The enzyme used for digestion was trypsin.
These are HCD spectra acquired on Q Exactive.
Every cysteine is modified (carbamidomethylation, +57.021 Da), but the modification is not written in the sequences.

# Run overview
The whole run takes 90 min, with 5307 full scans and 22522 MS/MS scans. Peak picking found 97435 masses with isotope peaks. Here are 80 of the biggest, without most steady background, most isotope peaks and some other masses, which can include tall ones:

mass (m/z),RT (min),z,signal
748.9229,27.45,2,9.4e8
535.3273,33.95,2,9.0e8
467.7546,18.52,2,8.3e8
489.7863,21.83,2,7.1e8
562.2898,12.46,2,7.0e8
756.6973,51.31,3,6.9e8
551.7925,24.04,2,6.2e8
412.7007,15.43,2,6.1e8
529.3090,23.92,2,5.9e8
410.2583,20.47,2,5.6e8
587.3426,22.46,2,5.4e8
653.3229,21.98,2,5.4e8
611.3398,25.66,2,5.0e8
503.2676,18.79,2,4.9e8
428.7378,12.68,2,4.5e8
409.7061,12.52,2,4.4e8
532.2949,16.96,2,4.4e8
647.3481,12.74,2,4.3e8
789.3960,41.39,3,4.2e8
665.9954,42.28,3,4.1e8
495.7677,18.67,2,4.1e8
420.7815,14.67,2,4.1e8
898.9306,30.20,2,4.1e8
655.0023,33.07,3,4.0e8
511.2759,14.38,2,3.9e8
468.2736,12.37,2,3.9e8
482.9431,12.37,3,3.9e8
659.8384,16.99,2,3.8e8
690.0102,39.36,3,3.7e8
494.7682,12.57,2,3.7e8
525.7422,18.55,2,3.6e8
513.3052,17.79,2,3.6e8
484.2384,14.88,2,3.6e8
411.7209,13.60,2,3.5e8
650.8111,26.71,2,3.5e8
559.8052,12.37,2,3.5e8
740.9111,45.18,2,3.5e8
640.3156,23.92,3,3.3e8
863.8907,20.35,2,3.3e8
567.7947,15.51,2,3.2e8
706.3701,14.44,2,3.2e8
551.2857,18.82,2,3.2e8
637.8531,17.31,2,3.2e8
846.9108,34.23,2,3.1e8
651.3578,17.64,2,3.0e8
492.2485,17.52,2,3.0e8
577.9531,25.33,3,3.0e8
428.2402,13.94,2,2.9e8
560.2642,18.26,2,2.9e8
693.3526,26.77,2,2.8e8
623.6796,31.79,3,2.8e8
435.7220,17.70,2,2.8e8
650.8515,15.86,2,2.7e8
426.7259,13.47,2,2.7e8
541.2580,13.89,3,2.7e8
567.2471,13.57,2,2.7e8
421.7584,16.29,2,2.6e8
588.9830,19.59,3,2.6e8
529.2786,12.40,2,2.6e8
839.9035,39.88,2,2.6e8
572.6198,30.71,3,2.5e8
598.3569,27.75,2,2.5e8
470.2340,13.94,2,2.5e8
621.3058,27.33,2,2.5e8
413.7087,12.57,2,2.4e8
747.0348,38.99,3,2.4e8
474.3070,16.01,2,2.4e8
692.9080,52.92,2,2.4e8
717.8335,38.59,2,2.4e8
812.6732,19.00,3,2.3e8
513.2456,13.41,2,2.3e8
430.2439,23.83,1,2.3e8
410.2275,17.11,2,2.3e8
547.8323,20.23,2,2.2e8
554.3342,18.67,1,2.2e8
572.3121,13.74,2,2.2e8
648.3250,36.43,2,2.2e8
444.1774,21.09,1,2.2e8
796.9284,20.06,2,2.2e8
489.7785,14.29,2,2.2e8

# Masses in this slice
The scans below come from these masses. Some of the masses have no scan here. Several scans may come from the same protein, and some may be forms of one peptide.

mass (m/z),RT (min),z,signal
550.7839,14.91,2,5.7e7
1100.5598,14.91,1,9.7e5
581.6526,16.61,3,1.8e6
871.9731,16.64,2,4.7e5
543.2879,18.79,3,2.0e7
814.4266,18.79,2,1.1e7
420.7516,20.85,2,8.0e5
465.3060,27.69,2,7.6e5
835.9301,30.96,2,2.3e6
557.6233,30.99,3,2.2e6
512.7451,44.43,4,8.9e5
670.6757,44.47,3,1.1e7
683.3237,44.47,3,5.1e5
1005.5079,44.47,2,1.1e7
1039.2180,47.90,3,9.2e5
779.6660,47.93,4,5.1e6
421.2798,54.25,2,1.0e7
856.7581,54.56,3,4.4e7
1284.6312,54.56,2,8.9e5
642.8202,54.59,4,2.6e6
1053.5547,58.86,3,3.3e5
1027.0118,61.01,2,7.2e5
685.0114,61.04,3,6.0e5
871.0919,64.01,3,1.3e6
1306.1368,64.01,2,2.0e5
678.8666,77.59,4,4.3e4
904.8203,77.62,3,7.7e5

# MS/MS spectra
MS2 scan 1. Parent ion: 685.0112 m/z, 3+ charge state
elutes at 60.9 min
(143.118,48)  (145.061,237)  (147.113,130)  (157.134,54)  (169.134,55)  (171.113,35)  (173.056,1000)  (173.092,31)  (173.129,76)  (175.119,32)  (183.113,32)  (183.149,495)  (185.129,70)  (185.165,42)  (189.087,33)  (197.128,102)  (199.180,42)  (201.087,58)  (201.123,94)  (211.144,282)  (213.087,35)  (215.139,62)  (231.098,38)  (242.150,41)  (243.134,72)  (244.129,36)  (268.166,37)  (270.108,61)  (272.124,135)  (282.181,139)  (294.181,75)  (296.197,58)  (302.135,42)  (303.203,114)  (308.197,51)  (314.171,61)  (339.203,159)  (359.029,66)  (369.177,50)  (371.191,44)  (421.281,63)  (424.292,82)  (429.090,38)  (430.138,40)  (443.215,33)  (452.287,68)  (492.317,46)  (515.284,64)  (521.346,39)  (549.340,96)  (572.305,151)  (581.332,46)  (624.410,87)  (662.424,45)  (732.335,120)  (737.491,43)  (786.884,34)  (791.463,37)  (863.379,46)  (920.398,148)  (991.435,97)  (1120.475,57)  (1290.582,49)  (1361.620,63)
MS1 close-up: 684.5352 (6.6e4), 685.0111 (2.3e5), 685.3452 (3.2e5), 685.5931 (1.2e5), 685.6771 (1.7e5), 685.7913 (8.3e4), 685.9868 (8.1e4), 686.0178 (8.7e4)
Matched peaks: 173.06 = b1; 183.15 = PL-CO internal; 211.14 = PL internal; 145.06 = a1; 339.20 = PIAG internal; 572.31 = y6; 920.40 = y9; 282.18 = PIA internal; 272.12 = b2; 147.11 = y1; 732.34 = y7; 303.20 = y3; 197.13 = VP internal; 991.44 = y10; 549.34 = PLPIAG internal; 243.13 = IE internal; 185.13 = IA internal; 452.29 = PIAGI internal; 515.28 = y5; 421.28 = PLPI internal; 1361.62 = y14; 215.14 = IE-CO internal; 314.17 = IEA internal; 270.11 = GPD internal; 201.09 = EA internal; 1120.48 = y11; 169.13 = VP-CO internal; 157.13 = IA-CO internal; 308.20 = PLP internal; 369.18 = b3; 1290.58 = y13; 143.12 = GI-CO internal; 581.33 = PIAGIE internal; 863.38 = y8; 492.32 = PLPIA internal; 371.19 = AGIE internal; 242.15 = IAG internal; 430.14 = CGPD internal; 244.13 = a2; 171.11 = GI internal; 213.09 = PD internal; 173.09 = EA-CO internal
Peptide call: [Carbamyl]-EVPLPIAGIEAGMCGPDGVK (prob. 90%)

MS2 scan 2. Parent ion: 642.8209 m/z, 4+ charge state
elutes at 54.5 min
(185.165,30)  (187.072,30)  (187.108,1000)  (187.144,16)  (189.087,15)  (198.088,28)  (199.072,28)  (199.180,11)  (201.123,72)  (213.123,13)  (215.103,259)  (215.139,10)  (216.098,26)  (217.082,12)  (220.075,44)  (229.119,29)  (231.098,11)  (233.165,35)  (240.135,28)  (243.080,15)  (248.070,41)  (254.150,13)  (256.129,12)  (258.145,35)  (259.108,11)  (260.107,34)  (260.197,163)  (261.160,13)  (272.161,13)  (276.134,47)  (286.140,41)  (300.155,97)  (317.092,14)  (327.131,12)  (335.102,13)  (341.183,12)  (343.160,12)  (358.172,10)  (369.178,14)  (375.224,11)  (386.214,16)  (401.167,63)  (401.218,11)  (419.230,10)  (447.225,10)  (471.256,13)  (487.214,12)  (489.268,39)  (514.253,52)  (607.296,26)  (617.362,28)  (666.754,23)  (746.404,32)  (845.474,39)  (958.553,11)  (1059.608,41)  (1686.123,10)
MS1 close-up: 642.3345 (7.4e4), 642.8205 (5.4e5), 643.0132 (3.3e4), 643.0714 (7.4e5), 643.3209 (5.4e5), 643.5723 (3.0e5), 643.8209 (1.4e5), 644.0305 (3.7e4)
Matched peaks: 187.11 = a2; 215.10 = b2; 260.20 = y2; 300.16 = ADL internal; 201.12 = DL-CO internal; 401.17 = b4; 514.25 = b5; 276.13 = FQ internal; 220.08 = CS-CO internal; 248.07 = CS internal; 1059.61 = y9; 286.14 = b3; 489.27 = y4; 845.47 = y7; 258.15 = a3; 233.17 = LF-CO internal; 260.11 = VC internal; 746.40 = y6; 187.07 = AD internal; 229.12 = DL internal; 198.09 = QS-H2O internal; 617.36 = y5; 199.07 = SE-H2O internal; 216.10 = QS internal; 187.14 = TL-CO internal; 189.09 = SE-CO internal; 317.09 = CSS-H2O internal; 261.16 = LF internal; 471.26 = y4-H2O; 335.10 = CSS internal; 343.16 = NDL internal; 217.08 = SE internal; 487.21 = EKND internal; 231.10 = ET internal; 375.22 = y3; 958.55 = y8; 358.17 = KND internal; 215.14 = TL internal; 447.23 = ADLF internal
Peptide call: DVADLFQSAVCSSETLVEKNDLK (prob. 99%)

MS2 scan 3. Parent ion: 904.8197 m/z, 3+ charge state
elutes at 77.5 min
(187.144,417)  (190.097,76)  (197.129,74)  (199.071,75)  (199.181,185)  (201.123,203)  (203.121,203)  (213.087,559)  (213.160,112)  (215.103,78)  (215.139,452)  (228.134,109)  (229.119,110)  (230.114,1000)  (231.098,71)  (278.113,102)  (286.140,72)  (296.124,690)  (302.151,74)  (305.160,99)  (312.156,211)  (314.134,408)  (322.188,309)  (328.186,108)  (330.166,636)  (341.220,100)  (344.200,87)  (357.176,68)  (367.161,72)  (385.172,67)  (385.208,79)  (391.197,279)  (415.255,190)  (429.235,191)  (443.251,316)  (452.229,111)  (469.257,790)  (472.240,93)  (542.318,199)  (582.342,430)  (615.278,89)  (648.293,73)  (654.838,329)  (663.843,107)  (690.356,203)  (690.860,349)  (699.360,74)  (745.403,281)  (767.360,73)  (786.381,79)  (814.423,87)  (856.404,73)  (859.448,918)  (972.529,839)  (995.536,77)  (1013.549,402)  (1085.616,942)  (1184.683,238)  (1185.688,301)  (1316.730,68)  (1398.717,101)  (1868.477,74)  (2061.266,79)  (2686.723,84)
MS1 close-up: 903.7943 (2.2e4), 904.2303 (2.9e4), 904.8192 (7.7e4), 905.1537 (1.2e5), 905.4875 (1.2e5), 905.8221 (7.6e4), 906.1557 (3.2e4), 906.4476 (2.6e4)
Matched peaks: 1085.62 = y8; 859.45 = y6; 972.53 = y7; 469.26 = y3; 296.12 = PDT-H2O internal; 330.17 = b3; 213.09 = DP internal; 215.14 = b2; 582.34 = y4; 187.14 = a2; 314.13 = PDT internal; 1013.55 = b9; 654.84 = b12-H2O^2; 443.25 = b4; 322.19 = y2; 1185.69 = y9 iso1; 745.40 = y5; 391.20 = INY internal; 1184.68 = y9; 312.16 = b3-H2O; 201.12 = DI-CO internal; 690.36 = b13-H2O^2; 542.32 = b5; 429.24 = TDIV internal; 415.26 = a4; 213.16 = IV internal; 452.23 = y3-NH3; 229.12 = DI internal; 228.13 = IN internal; 328.19 = DIV internal; 663.84 = b12^2; 278.11 = NY internal; 341.22 = LIN internal; 305.16 = y2-NH3; 472.24 = KDLD internal; 615.28 = PDTAMV internal; 344.20 = MVL internal; 814.42 = b15^2; 995.54 = b9-H2O; 302.15 = AMV internal; 699.36 = b13^2; 197.13 = b2-H2O; 385.17 = PDTA internal
Peptide call: ITDIVKDLDPDTAMVLINYIFFR (prob. 99%)

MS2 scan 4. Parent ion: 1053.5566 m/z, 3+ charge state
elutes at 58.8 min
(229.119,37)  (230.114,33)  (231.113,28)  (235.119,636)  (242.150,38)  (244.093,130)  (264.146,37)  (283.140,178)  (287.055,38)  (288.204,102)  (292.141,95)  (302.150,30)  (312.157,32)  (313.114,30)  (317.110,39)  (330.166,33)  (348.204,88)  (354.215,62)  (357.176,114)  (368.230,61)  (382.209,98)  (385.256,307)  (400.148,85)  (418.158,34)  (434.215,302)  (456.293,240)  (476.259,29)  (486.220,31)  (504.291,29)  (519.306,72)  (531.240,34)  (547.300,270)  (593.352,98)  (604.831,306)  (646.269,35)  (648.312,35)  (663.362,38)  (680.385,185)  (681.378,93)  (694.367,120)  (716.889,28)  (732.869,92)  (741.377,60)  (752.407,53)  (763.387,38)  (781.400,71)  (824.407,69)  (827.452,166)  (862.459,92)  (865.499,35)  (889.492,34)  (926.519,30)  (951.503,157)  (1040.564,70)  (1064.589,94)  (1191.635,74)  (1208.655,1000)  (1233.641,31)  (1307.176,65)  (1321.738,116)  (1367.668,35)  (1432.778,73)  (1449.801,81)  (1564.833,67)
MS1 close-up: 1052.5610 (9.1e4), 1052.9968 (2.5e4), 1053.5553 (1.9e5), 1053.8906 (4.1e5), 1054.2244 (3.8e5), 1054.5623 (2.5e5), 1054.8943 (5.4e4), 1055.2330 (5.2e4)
Matched peaks: 1208.66 = y11; 235.12 = PH internal; 385.26 = y3; 604.83 = y11^2; 434.22 = b4; 547.30 = b5; 456.29 = y4; 680.39 = y6; 283.14 = PAN internal; 827.45 = y7; 951.50 = b9; 244.09 = DQ internal; 694.37 = b6; 1321.74 = y12; 357.18 = LDQ internal; 288.20 = y2; 593.35 = y5; 382.21 = PANV internal; 1064.59 = b10; 862.46 = b8-H2O; 348.20 = PHL internal; 1449.80 = y13; 1191.64 = y11-NH3; 1432.78 = y13-NH3; 519.31 = a5; 781.40 = b7; 1040.56 = y9; 1564.83 = y14; 368.23 = y3-NH3; 741.38 = b14^2; 317.11 = SDN internal; 242.15 = QL internal; 763.39 = b7-H2O; 663.36 = y6-NH3; 229.12 = LD internal; 418.16 = SDNT internal; 330.17 = TLD internal; 312.16 = TLD-H2O internal; 926.52 = y8; 476.26 = b9^2; 716.89 = y13-NH3^2
Peptide call: [Carbamyl]-GVPHLFSVALSDNTLDQLPANVFSHAPLR (prob. 90%)

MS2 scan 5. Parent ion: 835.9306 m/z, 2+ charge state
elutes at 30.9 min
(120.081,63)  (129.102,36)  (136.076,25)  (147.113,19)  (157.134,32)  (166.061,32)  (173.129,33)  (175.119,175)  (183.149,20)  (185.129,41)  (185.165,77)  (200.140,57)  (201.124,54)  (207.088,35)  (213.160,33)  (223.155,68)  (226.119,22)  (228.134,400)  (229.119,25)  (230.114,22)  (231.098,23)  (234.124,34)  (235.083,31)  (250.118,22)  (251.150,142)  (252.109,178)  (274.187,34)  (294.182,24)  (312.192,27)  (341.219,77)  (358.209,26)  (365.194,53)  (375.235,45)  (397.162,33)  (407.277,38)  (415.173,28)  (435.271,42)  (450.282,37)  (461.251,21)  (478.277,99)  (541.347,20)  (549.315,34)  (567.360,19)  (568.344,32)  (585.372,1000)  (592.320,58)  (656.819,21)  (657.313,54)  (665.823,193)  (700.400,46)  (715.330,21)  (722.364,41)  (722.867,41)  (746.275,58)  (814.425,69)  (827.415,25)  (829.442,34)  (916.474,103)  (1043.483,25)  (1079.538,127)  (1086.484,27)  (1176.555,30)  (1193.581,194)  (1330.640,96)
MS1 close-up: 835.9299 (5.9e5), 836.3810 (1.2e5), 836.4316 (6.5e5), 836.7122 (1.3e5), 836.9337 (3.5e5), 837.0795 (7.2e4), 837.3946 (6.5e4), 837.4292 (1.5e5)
Matched peaks: 585.37 = y5; 228.13 = b2; 1193.58 = y10; 665.82 = y11^2; 252.11 = HN internal; 175.12 = y1; 251.15 = LH internal; 1079.54 = y9; 916.47 = y8; 478.28 = b4; 1330.64 = y11; 341.22 = b3; 223.16 = LH-CO internal; 592.32 = b5; 200.14 = a2; 657.31 = y11-NH3^2; 201.12 = TV internal; 365.19 = LHN internal; 700.40 = y6; 375.24 = y3; 722.87 = y12^2 iso1; 722.36 = y12^2; 450.28 = a4; 274.19 = y2; 829.44 = y7; 173.13 = TV-CO internal; 568.34 = y5-NH3; 1176.56 = y10-NH3; 415.17 = HNY internal; 312.19 = PIT internal; 1086.48 = b9; 358.21 = y3-NH3; 827.42 = prec-NH3^2; 136.08 = imm. Y; 294.18 = PIT-H2O internal; 656.82 = y11-H2O^2; 567.36 = y5-H2O
Peptide call: [Carbamyl]-AILHNYSEDPITVR (prob. 85%)

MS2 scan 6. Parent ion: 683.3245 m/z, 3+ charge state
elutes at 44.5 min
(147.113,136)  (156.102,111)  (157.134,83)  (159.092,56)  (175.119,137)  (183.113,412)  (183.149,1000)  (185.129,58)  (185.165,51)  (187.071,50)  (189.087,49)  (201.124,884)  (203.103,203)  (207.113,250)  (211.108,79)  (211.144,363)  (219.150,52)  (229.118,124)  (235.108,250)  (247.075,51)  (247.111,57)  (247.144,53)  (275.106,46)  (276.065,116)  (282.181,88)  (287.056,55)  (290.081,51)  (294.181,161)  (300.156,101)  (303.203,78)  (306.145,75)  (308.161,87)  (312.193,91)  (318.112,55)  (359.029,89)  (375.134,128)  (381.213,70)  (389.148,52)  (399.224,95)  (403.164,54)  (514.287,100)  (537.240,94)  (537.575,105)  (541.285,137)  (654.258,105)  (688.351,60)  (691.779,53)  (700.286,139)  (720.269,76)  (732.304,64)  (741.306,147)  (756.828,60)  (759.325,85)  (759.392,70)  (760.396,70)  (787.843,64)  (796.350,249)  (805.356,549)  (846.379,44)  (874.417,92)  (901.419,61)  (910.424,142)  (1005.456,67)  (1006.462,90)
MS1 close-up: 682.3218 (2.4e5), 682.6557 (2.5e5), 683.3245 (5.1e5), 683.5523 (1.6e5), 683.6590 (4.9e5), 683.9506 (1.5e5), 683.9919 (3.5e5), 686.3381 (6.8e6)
Matched peaks: 201.12 = a2; 805.36 = y16^2; 796.35 = y16-H2O^2; 910.42 = y18^2; 700.29 = y14^2; 147.11 = y1; 229.12 = b2; 282.18 = PIA internal; 308.16 = b3-H2O; 211.11 = b2-H2O; 303.20 = y3; 901.42 = y18-H2O^2; 756.83 = y15^2; 691.78 = y14-NH3^2
Peptide call: EVPLPIAGIEAGMCGPDGVK + a calcium ion in place of two protons (+37.947 Da) (site open) (prob. 40%)

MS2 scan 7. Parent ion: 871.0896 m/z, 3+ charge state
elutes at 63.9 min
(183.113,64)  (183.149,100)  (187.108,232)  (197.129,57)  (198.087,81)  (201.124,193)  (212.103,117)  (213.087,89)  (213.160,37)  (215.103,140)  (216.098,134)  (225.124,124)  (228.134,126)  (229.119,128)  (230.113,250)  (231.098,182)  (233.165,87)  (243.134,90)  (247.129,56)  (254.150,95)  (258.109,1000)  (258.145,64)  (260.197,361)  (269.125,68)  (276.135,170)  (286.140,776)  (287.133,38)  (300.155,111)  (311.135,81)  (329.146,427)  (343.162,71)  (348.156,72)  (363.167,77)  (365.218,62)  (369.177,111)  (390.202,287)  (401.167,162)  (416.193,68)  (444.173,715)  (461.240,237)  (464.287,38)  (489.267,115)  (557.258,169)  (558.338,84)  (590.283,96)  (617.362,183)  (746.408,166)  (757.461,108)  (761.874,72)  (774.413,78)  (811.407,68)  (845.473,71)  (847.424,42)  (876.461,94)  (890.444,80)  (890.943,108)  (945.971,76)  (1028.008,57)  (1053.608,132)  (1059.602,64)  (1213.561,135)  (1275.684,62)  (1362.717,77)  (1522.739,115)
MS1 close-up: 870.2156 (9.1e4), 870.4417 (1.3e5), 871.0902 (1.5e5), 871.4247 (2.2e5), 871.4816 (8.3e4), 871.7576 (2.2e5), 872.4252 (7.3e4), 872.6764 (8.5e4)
Compared with scan 2, this peptide measures about 42.99 Da heavier. Recurring here: that scan's y2, y4, y5, y6, y7 and y9. Moved by the same mass: scan 2's b5 to 557.26.
Matched peaks: 258.11 = b2; 286.14 = VAD internal; 444.17 = b4; 329.15 = b3; 260.20 = y2; 230.11 = a2; 201.12 = DL-CO internal; 617.36 = y5; 231.10 = ET internal; 276.14 = FQ internal; 557.26 = b5; 746.41 = y6; 216.10 = QS internal; 229.12 = DL internal; 489.27 = y4; 1522.74 = y13; 300.16 = ADL internal; 890.94 = y16^2 iso1; 213.09 = ET-H2O internal; 311.14 = b3-H2O; 198.09 = QS-H2O internal; 890.44 = y16^2; 363.17 = FQS internal; 1362.72 = y12; 761.87 = y13^2; 845.47 = y7; 343.16 = NDL internal; 269.13 = QSA-H2O internal; 811.41 = y14^2; 1059.60 = y9; 258.15 = EK internal; 1275.68 = y11; 1028.01 = y18^2; 287.13 = QSA internal; 213.16 = LV internal
Peptide call: [Carbamyl]-DVADLFQSAVCSSETLVEKNDLK (prob. 85%)

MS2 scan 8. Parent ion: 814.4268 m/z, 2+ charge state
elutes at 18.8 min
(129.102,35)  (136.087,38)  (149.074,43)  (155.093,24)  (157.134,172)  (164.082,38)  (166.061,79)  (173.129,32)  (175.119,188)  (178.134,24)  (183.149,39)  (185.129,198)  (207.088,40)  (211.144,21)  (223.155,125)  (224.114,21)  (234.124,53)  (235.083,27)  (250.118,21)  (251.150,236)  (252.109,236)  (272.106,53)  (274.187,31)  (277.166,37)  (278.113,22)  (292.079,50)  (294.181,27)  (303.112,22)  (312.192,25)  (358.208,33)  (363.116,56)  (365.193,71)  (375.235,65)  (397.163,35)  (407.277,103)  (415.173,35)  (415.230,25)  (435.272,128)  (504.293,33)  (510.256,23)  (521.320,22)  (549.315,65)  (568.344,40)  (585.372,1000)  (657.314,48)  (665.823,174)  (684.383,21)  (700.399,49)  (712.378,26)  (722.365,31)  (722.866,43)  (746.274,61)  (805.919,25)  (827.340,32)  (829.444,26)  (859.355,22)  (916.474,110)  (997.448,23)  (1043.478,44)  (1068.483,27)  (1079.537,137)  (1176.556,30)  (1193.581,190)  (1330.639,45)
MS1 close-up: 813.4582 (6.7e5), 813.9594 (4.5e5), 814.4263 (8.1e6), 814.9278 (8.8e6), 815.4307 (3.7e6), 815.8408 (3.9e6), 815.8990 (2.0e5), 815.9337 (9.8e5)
Compared with scan 5, this peptide measures about 43.01 Da lighter. The peaks in common include scan 5's y6, y7, y8, y9, y10, y11, y11^2 and y12^2. Shifted by that mass: that scan's b2 to 185.13, b4 to 435.27, b5 to 549.32, b9 to 1043.48.
Matched peaks: 585.37 = y5; 252.11 = HN internal; 251.15 = LH internal; 185.13 = b2; 1193.58 = y10; 175.12 = y1; 665.82 = y11^2; 157.13 = a2; 1079.54 = y9; 435.27 = b4; 223.16 = LH-CO internal; 916.47 = y8; 407.28 = a4; 365.19 = LHN internal; 549.32 = b5; 375.24 = y3; 700.40 = y6; 657.31 = y11-NH3^2; 1330.64 = y11; 1043.48 = b9; 722.87 = y12^2 iso1; 568.34 = y5-NH3; 183.15 = PI-CO internal; 415.17 = HNY internal; 358.21 = y3-NH3; 722.37 = y12^2; 274.19 = y2; 1176.56 = y10-NH3; 294.18 = PIT-H2O internal; 712.38 = b6; 829.44 = y7; 312.19 = PIT internal; 805.92 = prec-NH3^2; 278.11 = NY internal; 521.32 = a5; 224.11 = HN-CO internal; 250.12 = NY-CO internal; 211.14 = PI internal; 684.38 = a6
Peptide call: AILHNYSEDPITVR (prob. 99%)

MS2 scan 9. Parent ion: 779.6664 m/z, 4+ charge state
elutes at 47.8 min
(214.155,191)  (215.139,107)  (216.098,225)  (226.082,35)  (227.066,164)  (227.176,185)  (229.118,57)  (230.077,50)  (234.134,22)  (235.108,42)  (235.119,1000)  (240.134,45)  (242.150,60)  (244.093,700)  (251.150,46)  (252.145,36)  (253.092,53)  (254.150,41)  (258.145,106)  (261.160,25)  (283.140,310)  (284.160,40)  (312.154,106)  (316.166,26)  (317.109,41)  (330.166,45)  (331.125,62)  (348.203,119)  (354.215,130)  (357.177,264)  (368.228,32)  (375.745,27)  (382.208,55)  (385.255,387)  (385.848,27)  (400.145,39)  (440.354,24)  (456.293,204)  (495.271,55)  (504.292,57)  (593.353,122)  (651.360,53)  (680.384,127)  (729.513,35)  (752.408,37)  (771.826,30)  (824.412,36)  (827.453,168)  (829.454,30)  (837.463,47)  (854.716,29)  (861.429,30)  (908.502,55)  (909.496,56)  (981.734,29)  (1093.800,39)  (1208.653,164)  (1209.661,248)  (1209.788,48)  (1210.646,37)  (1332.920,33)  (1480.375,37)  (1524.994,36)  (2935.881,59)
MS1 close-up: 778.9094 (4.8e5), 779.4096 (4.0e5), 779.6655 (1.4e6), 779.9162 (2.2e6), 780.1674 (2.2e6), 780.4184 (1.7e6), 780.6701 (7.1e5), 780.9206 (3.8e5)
Against scan 4, the neutral mass is about 43.01 Da lighter. Shared peaks include that scan's y3, y4, y5, y6, y7 and y11. Moved by the same mass: scan 4's b5 to 504.29, b6 to 651.36, b9 to 908.50.
Matched peaks: 385.26 = y3; 283.14 = PAN internal; 357.18 = LDQ internal; 456.29 = y4; 827.45 = y7; 1208.65 = y11; 680.38 = y6; 593.35 = y5; 348.20 = PHL internal; 312.15 = TLD-H2O internal; 258.15 = SVA internal; 331.13 = DNT internal; 504.29 = b5; 909.50 = y8-NH3; 495.27 = PHLF internal; 382.21 = PANV internal; 908.50 = b9; 651.36 = b6; 837.46 = b8; 240.13 = SVA-H2O internal; 330.17 = TLD internal; 317.11 = SDN internal; 254.15 = b3; 368.23 = y3-NH3
Peptide call: GVPHLFSVALSDNTLDQLPANVFSHAPLR (prob. 90%)

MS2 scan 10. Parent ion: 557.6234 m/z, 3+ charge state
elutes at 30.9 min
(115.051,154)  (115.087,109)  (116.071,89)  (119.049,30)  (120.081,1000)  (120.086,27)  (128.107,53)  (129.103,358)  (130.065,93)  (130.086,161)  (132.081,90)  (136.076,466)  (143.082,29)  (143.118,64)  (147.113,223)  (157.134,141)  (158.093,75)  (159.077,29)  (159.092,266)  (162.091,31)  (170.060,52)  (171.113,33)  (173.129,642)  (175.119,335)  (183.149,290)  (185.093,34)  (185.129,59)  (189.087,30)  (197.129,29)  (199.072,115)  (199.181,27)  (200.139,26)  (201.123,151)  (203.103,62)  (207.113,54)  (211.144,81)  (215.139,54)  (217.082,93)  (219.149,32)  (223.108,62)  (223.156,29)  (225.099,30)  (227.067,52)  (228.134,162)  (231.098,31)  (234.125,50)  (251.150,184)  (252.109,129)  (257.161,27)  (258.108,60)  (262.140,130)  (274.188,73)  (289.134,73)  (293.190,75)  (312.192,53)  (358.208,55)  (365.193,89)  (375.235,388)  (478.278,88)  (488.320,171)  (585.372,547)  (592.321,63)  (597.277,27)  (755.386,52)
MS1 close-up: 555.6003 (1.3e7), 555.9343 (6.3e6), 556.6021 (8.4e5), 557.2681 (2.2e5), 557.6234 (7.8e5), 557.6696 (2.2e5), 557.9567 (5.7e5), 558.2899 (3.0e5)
The same neutral mass as scan 5, in a different charge state and at about the same time. Shared peaks include scan 5's b2, b4, b5, y1, y2, y3 and y5.
Matched peaks: 585.37 = y5; 136.08 = imm. Y; 375.24 = y3; 175.12 = y1; 488.32 = y4; 228.13 = b2; 115.05 = b1; 365.19 = LHN internal; 478.28 = b4; 293.19 = y5^2; 158.09 = y1-NH3; 274.19 = y2; 592.32 = b5; 358.21 = y3-NH3; 312.19 = PIT internal; 755.39 = b6; 257.16 = y2-NH3; 200.14 = a2
Peptide call: [Carbamyl]-AILHNYSEDPITVR (prob. 90%)

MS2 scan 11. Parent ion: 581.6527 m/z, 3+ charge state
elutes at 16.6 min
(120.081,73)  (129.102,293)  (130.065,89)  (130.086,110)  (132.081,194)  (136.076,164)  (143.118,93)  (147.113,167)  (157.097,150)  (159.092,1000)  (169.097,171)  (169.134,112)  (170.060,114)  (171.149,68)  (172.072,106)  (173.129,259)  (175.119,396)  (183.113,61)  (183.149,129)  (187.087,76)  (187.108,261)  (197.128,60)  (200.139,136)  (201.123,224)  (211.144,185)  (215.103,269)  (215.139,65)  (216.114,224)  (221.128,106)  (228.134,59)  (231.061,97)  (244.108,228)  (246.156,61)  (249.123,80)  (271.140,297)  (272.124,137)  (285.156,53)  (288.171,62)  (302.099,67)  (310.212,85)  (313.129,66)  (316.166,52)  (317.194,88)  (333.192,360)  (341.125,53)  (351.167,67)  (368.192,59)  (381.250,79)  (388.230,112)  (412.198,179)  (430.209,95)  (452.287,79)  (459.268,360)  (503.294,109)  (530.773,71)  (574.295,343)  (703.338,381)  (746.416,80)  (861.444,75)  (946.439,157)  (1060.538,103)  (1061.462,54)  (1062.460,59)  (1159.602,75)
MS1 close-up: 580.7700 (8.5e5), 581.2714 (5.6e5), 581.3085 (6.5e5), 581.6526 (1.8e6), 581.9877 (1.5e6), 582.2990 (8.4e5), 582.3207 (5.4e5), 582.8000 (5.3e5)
Matched peaks: 175.12 = y1; 271.14 = b3; 129.10 = a2; 157.10 = b2; 503.29 = y4; 1060.54 = y9; 746.42 = y6; 861.44 = y7; 1159.60 = y10; 530.77 = y9^2
Peptide call: VGNLTVVAQDKDNLTR (prob. 99%)
Probable co-eluting peptide: VDGWEDAAAAR (2+, m/z 580.77): 215.10 = b2; 246.16 = y2; 272.12 = b3; 317.19 = y3; 388.23 = y4; 459.27 = y5; 574.30 = y6; 703.34 = y7; 946.44 = y9; 1061.46 = y10

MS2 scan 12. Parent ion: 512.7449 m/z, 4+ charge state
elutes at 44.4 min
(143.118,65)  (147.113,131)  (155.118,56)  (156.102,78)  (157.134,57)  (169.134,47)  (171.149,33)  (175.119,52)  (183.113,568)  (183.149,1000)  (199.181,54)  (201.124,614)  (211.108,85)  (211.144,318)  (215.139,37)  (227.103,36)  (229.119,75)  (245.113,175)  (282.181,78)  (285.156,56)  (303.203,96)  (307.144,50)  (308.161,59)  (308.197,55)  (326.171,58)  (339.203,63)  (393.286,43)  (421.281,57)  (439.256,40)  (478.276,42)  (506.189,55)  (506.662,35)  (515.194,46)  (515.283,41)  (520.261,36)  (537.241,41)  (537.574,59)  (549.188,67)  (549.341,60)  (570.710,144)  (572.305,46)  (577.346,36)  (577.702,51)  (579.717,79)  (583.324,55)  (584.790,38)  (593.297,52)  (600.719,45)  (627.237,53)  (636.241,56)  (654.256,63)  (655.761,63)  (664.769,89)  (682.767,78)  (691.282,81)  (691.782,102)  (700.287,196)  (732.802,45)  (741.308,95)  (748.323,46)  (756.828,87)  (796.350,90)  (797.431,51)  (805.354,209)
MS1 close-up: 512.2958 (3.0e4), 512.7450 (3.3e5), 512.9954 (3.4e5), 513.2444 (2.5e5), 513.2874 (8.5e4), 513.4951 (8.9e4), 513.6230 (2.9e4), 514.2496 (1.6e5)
Relative to scan 1, this peptide measures about 5.06 Da lighter. The peaks in common include that scan's y1, y3, y5 and y6.
Matched peaks: 201.12 = a2; 805.35 = y16^2; 700.29 = y14^2; 570.71 = y11-H2O^2; 147.11 = y1; 691.78 = y14-H2O^2 iso1; 303.20 = y3; 796.35 = y16-H2O^2; 664.77 = y13^2; 756.83 = y15^2; 211.11 = b2-H2O; 691.28 = y14-H2O^2; 579.72 = y11^2; 282.18 = PIA internal; 229.12 = b2; 655.76 = y13-H2O^2; 339.20 = PIAG internal; 549.34 = PLPIAG internal; 308.16 = b3-H2O; 326.17 = b3; 421.28 = PLPI internal; 308.20 = PLP internal; 748.32 = y15-NH3^2; 572.31 = y6; 515.28 = y5; 439.26 = b4
Peptide call: EVPLPIAGIEAGMCGPDGVK with a calcium ion in place of two protons (+37.947 Da); the site is not settled (prob. 90%)

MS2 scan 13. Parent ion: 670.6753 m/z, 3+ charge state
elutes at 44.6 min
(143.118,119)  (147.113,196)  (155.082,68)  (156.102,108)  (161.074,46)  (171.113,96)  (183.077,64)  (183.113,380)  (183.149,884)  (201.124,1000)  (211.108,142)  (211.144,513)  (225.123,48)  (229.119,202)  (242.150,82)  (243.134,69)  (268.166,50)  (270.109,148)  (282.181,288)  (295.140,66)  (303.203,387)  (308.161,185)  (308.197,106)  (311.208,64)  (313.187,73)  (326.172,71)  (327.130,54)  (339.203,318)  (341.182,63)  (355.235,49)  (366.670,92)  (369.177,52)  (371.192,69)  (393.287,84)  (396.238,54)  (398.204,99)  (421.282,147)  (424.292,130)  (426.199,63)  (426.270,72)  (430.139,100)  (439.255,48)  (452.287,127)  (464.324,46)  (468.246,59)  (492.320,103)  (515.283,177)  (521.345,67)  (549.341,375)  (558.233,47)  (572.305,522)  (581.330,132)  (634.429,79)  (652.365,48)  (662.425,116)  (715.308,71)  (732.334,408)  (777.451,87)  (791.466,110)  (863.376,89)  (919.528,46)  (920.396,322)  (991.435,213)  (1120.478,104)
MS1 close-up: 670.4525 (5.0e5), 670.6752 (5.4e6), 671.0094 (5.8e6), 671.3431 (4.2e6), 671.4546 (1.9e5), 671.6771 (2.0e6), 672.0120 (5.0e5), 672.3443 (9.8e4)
Relative to scan 12, this peptide measures about 37.95 Da lighter. The peaks in common include that scan's b2, b3, b4, y1, y3, y5 and y6.
Matched peaks: 201.12 = a2; 183.15 = PL-CO internal; 572.31 = y6; 211.14 = PL internal; 732.33 = y7; 303.20 = y3; 549.34 = PLPIAG internal; 920.40 = y9; 339.20 = PIAG internal; 282.18 = PIA internal; 991.44 = y10; 229.12 = b2; 147.11 = y1; 308.16 = b3-H2O; 515.28 = y5; 270.11 = GPD internal; 421.28 = PLPI internal; 211.11 = b2-H2O; 581.33 = PIAGIE internal; 452.29 = PIAGI internal; 143.12 = GI-CO internal; 308.20 = PLP internal; 1120.48 = y11; 492.32 = PLPIA internal; 430.14 = CGPD internal; 171.11 = GI internal; 366.67 = y7^2; 863.38 = y8; 777.45 = b8; 242.15 = IAG internal; 326.17 = b3; 715.31 = y7-NH3; 243.13 = IE internal; 371.19 = AGIE internal; 155.08 = GP internal; 327.13 = GPDG internal; 369.18 = PDGV internal; 355.24 = IAGI internal; 439.26 = b4; 225.12 = IE-H2O internal
Peptide call: EVPLPIAGIEAGMCGPDGVK (prob. 99%)

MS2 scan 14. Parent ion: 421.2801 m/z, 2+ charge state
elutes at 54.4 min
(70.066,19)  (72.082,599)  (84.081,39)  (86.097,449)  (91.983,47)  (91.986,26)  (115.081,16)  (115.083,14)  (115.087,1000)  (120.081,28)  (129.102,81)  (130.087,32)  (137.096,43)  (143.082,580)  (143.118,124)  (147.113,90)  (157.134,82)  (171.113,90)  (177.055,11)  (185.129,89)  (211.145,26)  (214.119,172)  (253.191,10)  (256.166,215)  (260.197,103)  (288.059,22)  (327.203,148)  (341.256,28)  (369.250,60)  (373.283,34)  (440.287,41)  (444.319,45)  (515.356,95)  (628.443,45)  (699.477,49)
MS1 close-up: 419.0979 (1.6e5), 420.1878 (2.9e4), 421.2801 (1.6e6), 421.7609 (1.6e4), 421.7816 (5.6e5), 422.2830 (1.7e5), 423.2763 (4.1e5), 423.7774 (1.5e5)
Matched peaks: 115.09 = a2; 143.08 = b2; 86.10 = imm. L/I; 327.20 = TKP internal; 260.20 = y2; 147.11 = y1; 129.10 = y1-H2O; 699.48 = y6; 440.29 = TKPL internal; 84.08 = imm. K-NH3; 373.28 = y3; 130.09 = y1-NH3; 211.15 = PL internal; 70.07 = imm. P
Peptide call: AATKPLLK (prob. 35%)

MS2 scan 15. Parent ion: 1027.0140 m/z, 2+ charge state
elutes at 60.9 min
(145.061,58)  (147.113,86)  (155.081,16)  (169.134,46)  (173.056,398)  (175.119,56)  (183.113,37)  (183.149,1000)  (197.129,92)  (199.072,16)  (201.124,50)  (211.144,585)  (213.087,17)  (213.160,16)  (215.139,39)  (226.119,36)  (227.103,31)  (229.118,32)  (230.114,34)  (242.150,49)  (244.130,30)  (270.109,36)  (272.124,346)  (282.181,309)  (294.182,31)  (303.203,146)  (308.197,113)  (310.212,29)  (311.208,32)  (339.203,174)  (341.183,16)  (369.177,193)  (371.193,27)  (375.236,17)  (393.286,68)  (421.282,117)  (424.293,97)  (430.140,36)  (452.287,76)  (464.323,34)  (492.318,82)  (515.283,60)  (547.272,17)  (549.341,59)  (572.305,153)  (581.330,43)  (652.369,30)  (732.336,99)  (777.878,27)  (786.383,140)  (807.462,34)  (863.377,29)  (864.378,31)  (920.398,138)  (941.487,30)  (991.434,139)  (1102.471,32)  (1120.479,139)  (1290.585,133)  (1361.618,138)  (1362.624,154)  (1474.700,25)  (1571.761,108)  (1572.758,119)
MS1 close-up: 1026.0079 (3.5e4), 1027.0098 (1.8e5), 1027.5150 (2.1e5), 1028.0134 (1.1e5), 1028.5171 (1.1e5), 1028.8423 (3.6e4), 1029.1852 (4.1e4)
Same neutral mass as scan 1, in a different charge state and at about the same time. Recurring here: scan 1's y6, y7, y8, y9, y10, y11, y13 and y14.
Matched peaks: 173.06 = b1; 272.12 = b2; 282.18 = PIA internal; 369.18 = b3; 339.20 = PIAG internal; 1362.62 = y14 iso1; 572.31 = y6; 303.20 = y3; 786.38 = y16^2; 1120.48 = y11; 991.43 = y10; 1361.62 = y14; 920.40 = y9; 1290.59 = y13; 1572.76 = y16 iso1; 421.28 = PLPI internal; 308.20 = PLP internal; 1571.76 = y16; 732.34 = y7; 147.11 = y1; 492.32 = PLPIA internal; 452.29 = PIAGI internal; 515.28 = y5; 549.34 = PLPIAG internal; 145.06 = a1; 242.15 = IAG internal; 581.33 = PIAGIE internal; 430.14 = CGPD internal; 270.11 = GPD internal; 1102.47 = y11-H2O; 864.38 = y8 iso1; 244.13 = a2; 310.21 = VPL internal; 863.38 = y8; 371.19 = AGIE internal; 1474.70 = y15; 341.18 = a3
Peptide call: [Carbamyl]-EVPLPIAGIEAGMCGPDGVK (prob. 90%)

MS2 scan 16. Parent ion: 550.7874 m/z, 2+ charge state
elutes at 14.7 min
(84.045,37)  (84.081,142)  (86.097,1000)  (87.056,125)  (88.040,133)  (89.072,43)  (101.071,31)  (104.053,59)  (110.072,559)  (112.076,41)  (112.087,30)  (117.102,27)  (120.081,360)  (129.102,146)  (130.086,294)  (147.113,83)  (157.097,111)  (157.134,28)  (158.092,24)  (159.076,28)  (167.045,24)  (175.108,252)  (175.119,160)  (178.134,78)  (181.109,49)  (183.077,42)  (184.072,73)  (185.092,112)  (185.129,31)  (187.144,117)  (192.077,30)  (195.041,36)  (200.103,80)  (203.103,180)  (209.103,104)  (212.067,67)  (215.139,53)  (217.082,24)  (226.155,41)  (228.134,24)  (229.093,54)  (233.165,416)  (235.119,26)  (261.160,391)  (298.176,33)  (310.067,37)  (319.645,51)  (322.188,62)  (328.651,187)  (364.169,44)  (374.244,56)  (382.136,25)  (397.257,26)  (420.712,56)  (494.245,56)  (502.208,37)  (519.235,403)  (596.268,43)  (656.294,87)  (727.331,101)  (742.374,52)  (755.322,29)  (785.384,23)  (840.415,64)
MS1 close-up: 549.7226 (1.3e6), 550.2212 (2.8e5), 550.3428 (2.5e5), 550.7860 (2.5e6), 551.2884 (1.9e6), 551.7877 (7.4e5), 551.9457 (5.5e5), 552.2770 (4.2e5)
Matched peaks: 86.10 = imm. L/I; 110.07 = imm. H; 233.17 = a2; 519.24 = y4; 261.16 = b2; 120.08 = imm. F; 328.65 = y5^2; 175.12 = y1; 185.09 = PS internal; 157.10 = PS-CO internal; 209.10 = AH internal; 727.33 = y6; 656.29 = y5; 840.42 = y7; 322.19 = LAH internal; 374.24 = b3; 420.71 = y7^2; 494.25 = y8^2; 319.65 = y5-H2O^2; 181.11 = AH-CO internal; 364.17 = y6^2; 502.21 = y4-NH3; 185.13 = LA internal; 112.09 = imm. R-NH3; 157.13 = LA-CO internal; 235.12 = HP internal; 158.09 = y1-NH3
Peptide call: LFLAHPSCR (prob. 99%)

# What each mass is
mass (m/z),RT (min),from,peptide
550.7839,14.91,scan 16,LFLAHPSCR
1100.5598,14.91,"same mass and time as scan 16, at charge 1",LFLAHPSCR
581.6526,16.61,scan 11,VGNLTVVAQDKDNLTR
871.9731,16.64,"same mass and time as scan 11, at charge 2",VGNLTVVAQDKDNLTR
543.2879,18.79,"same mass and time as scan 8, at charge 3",AILHNYSEDPITVR
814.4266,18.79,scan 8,AILHNYSEDPITVR
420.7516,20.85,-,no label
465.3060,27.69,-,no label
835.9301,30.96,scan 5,[Carbamyl]-AILHNYSEDPITVR
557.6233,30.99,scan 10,[Carbamyl]-AILHNYSEDPITVR
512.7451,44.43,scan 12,"EVPLPIAGIEAGMCGPDGVK plus a calcium ion in place of two protons (+37.947 Da), site not determined"
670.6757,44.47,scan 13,EVPLPIAGIEAGMCGPDGVK
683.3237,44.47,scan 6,EVPLPIAGIEAGMCGPDGVK with a calcium ion in place of two protons (+37.947 Da); the site is not settled (only a guess)
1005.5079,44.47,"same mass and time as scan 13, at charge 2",EVPLPIAGIEAGMCGPDGVK
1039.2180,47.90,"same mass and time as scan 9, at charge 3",GVPHLFSVALSDNTLDQLPANVFSHAPLR
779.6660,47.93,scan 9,GVPHLFSVALSDNTLDQLPANVFSHAPLR
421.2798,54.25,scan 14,AATKPLLK (only a guess)
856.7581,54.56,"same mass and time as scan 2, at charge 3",DVADLFQSAVCSSETLVEKNDLK
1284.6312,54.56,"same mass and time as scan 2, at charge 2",DVADLFQSAVCSSETLVEKNDLK
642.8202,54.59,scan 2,DVADLFQSAVCSSETLVEKNDLK
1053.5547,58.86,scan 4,[Carbamyl]-GVPHLFSVALSDNTLDQLPANVFSHAPLR
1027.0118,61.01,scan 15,[Carbamyl]-EVPLPIAGIEAGMCGPDGVK
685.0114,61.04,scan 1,[Carbamyl]-EVPLPIAGIEAGMCGPDGVK
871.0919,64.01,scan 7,[Carbamyl]-DVADLFQSAVCSSETLVEKNDLK
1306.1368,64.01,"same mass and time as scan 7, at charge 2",[Carbamyl]-DVADLFQSAVCSSETLVEKNDLK
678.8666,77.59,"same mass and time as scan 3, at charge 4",ITDIVKDLDPDTAMVLINYIFFR
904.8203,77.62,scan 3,ITDIVKDLDPDTAMVLINYIFFR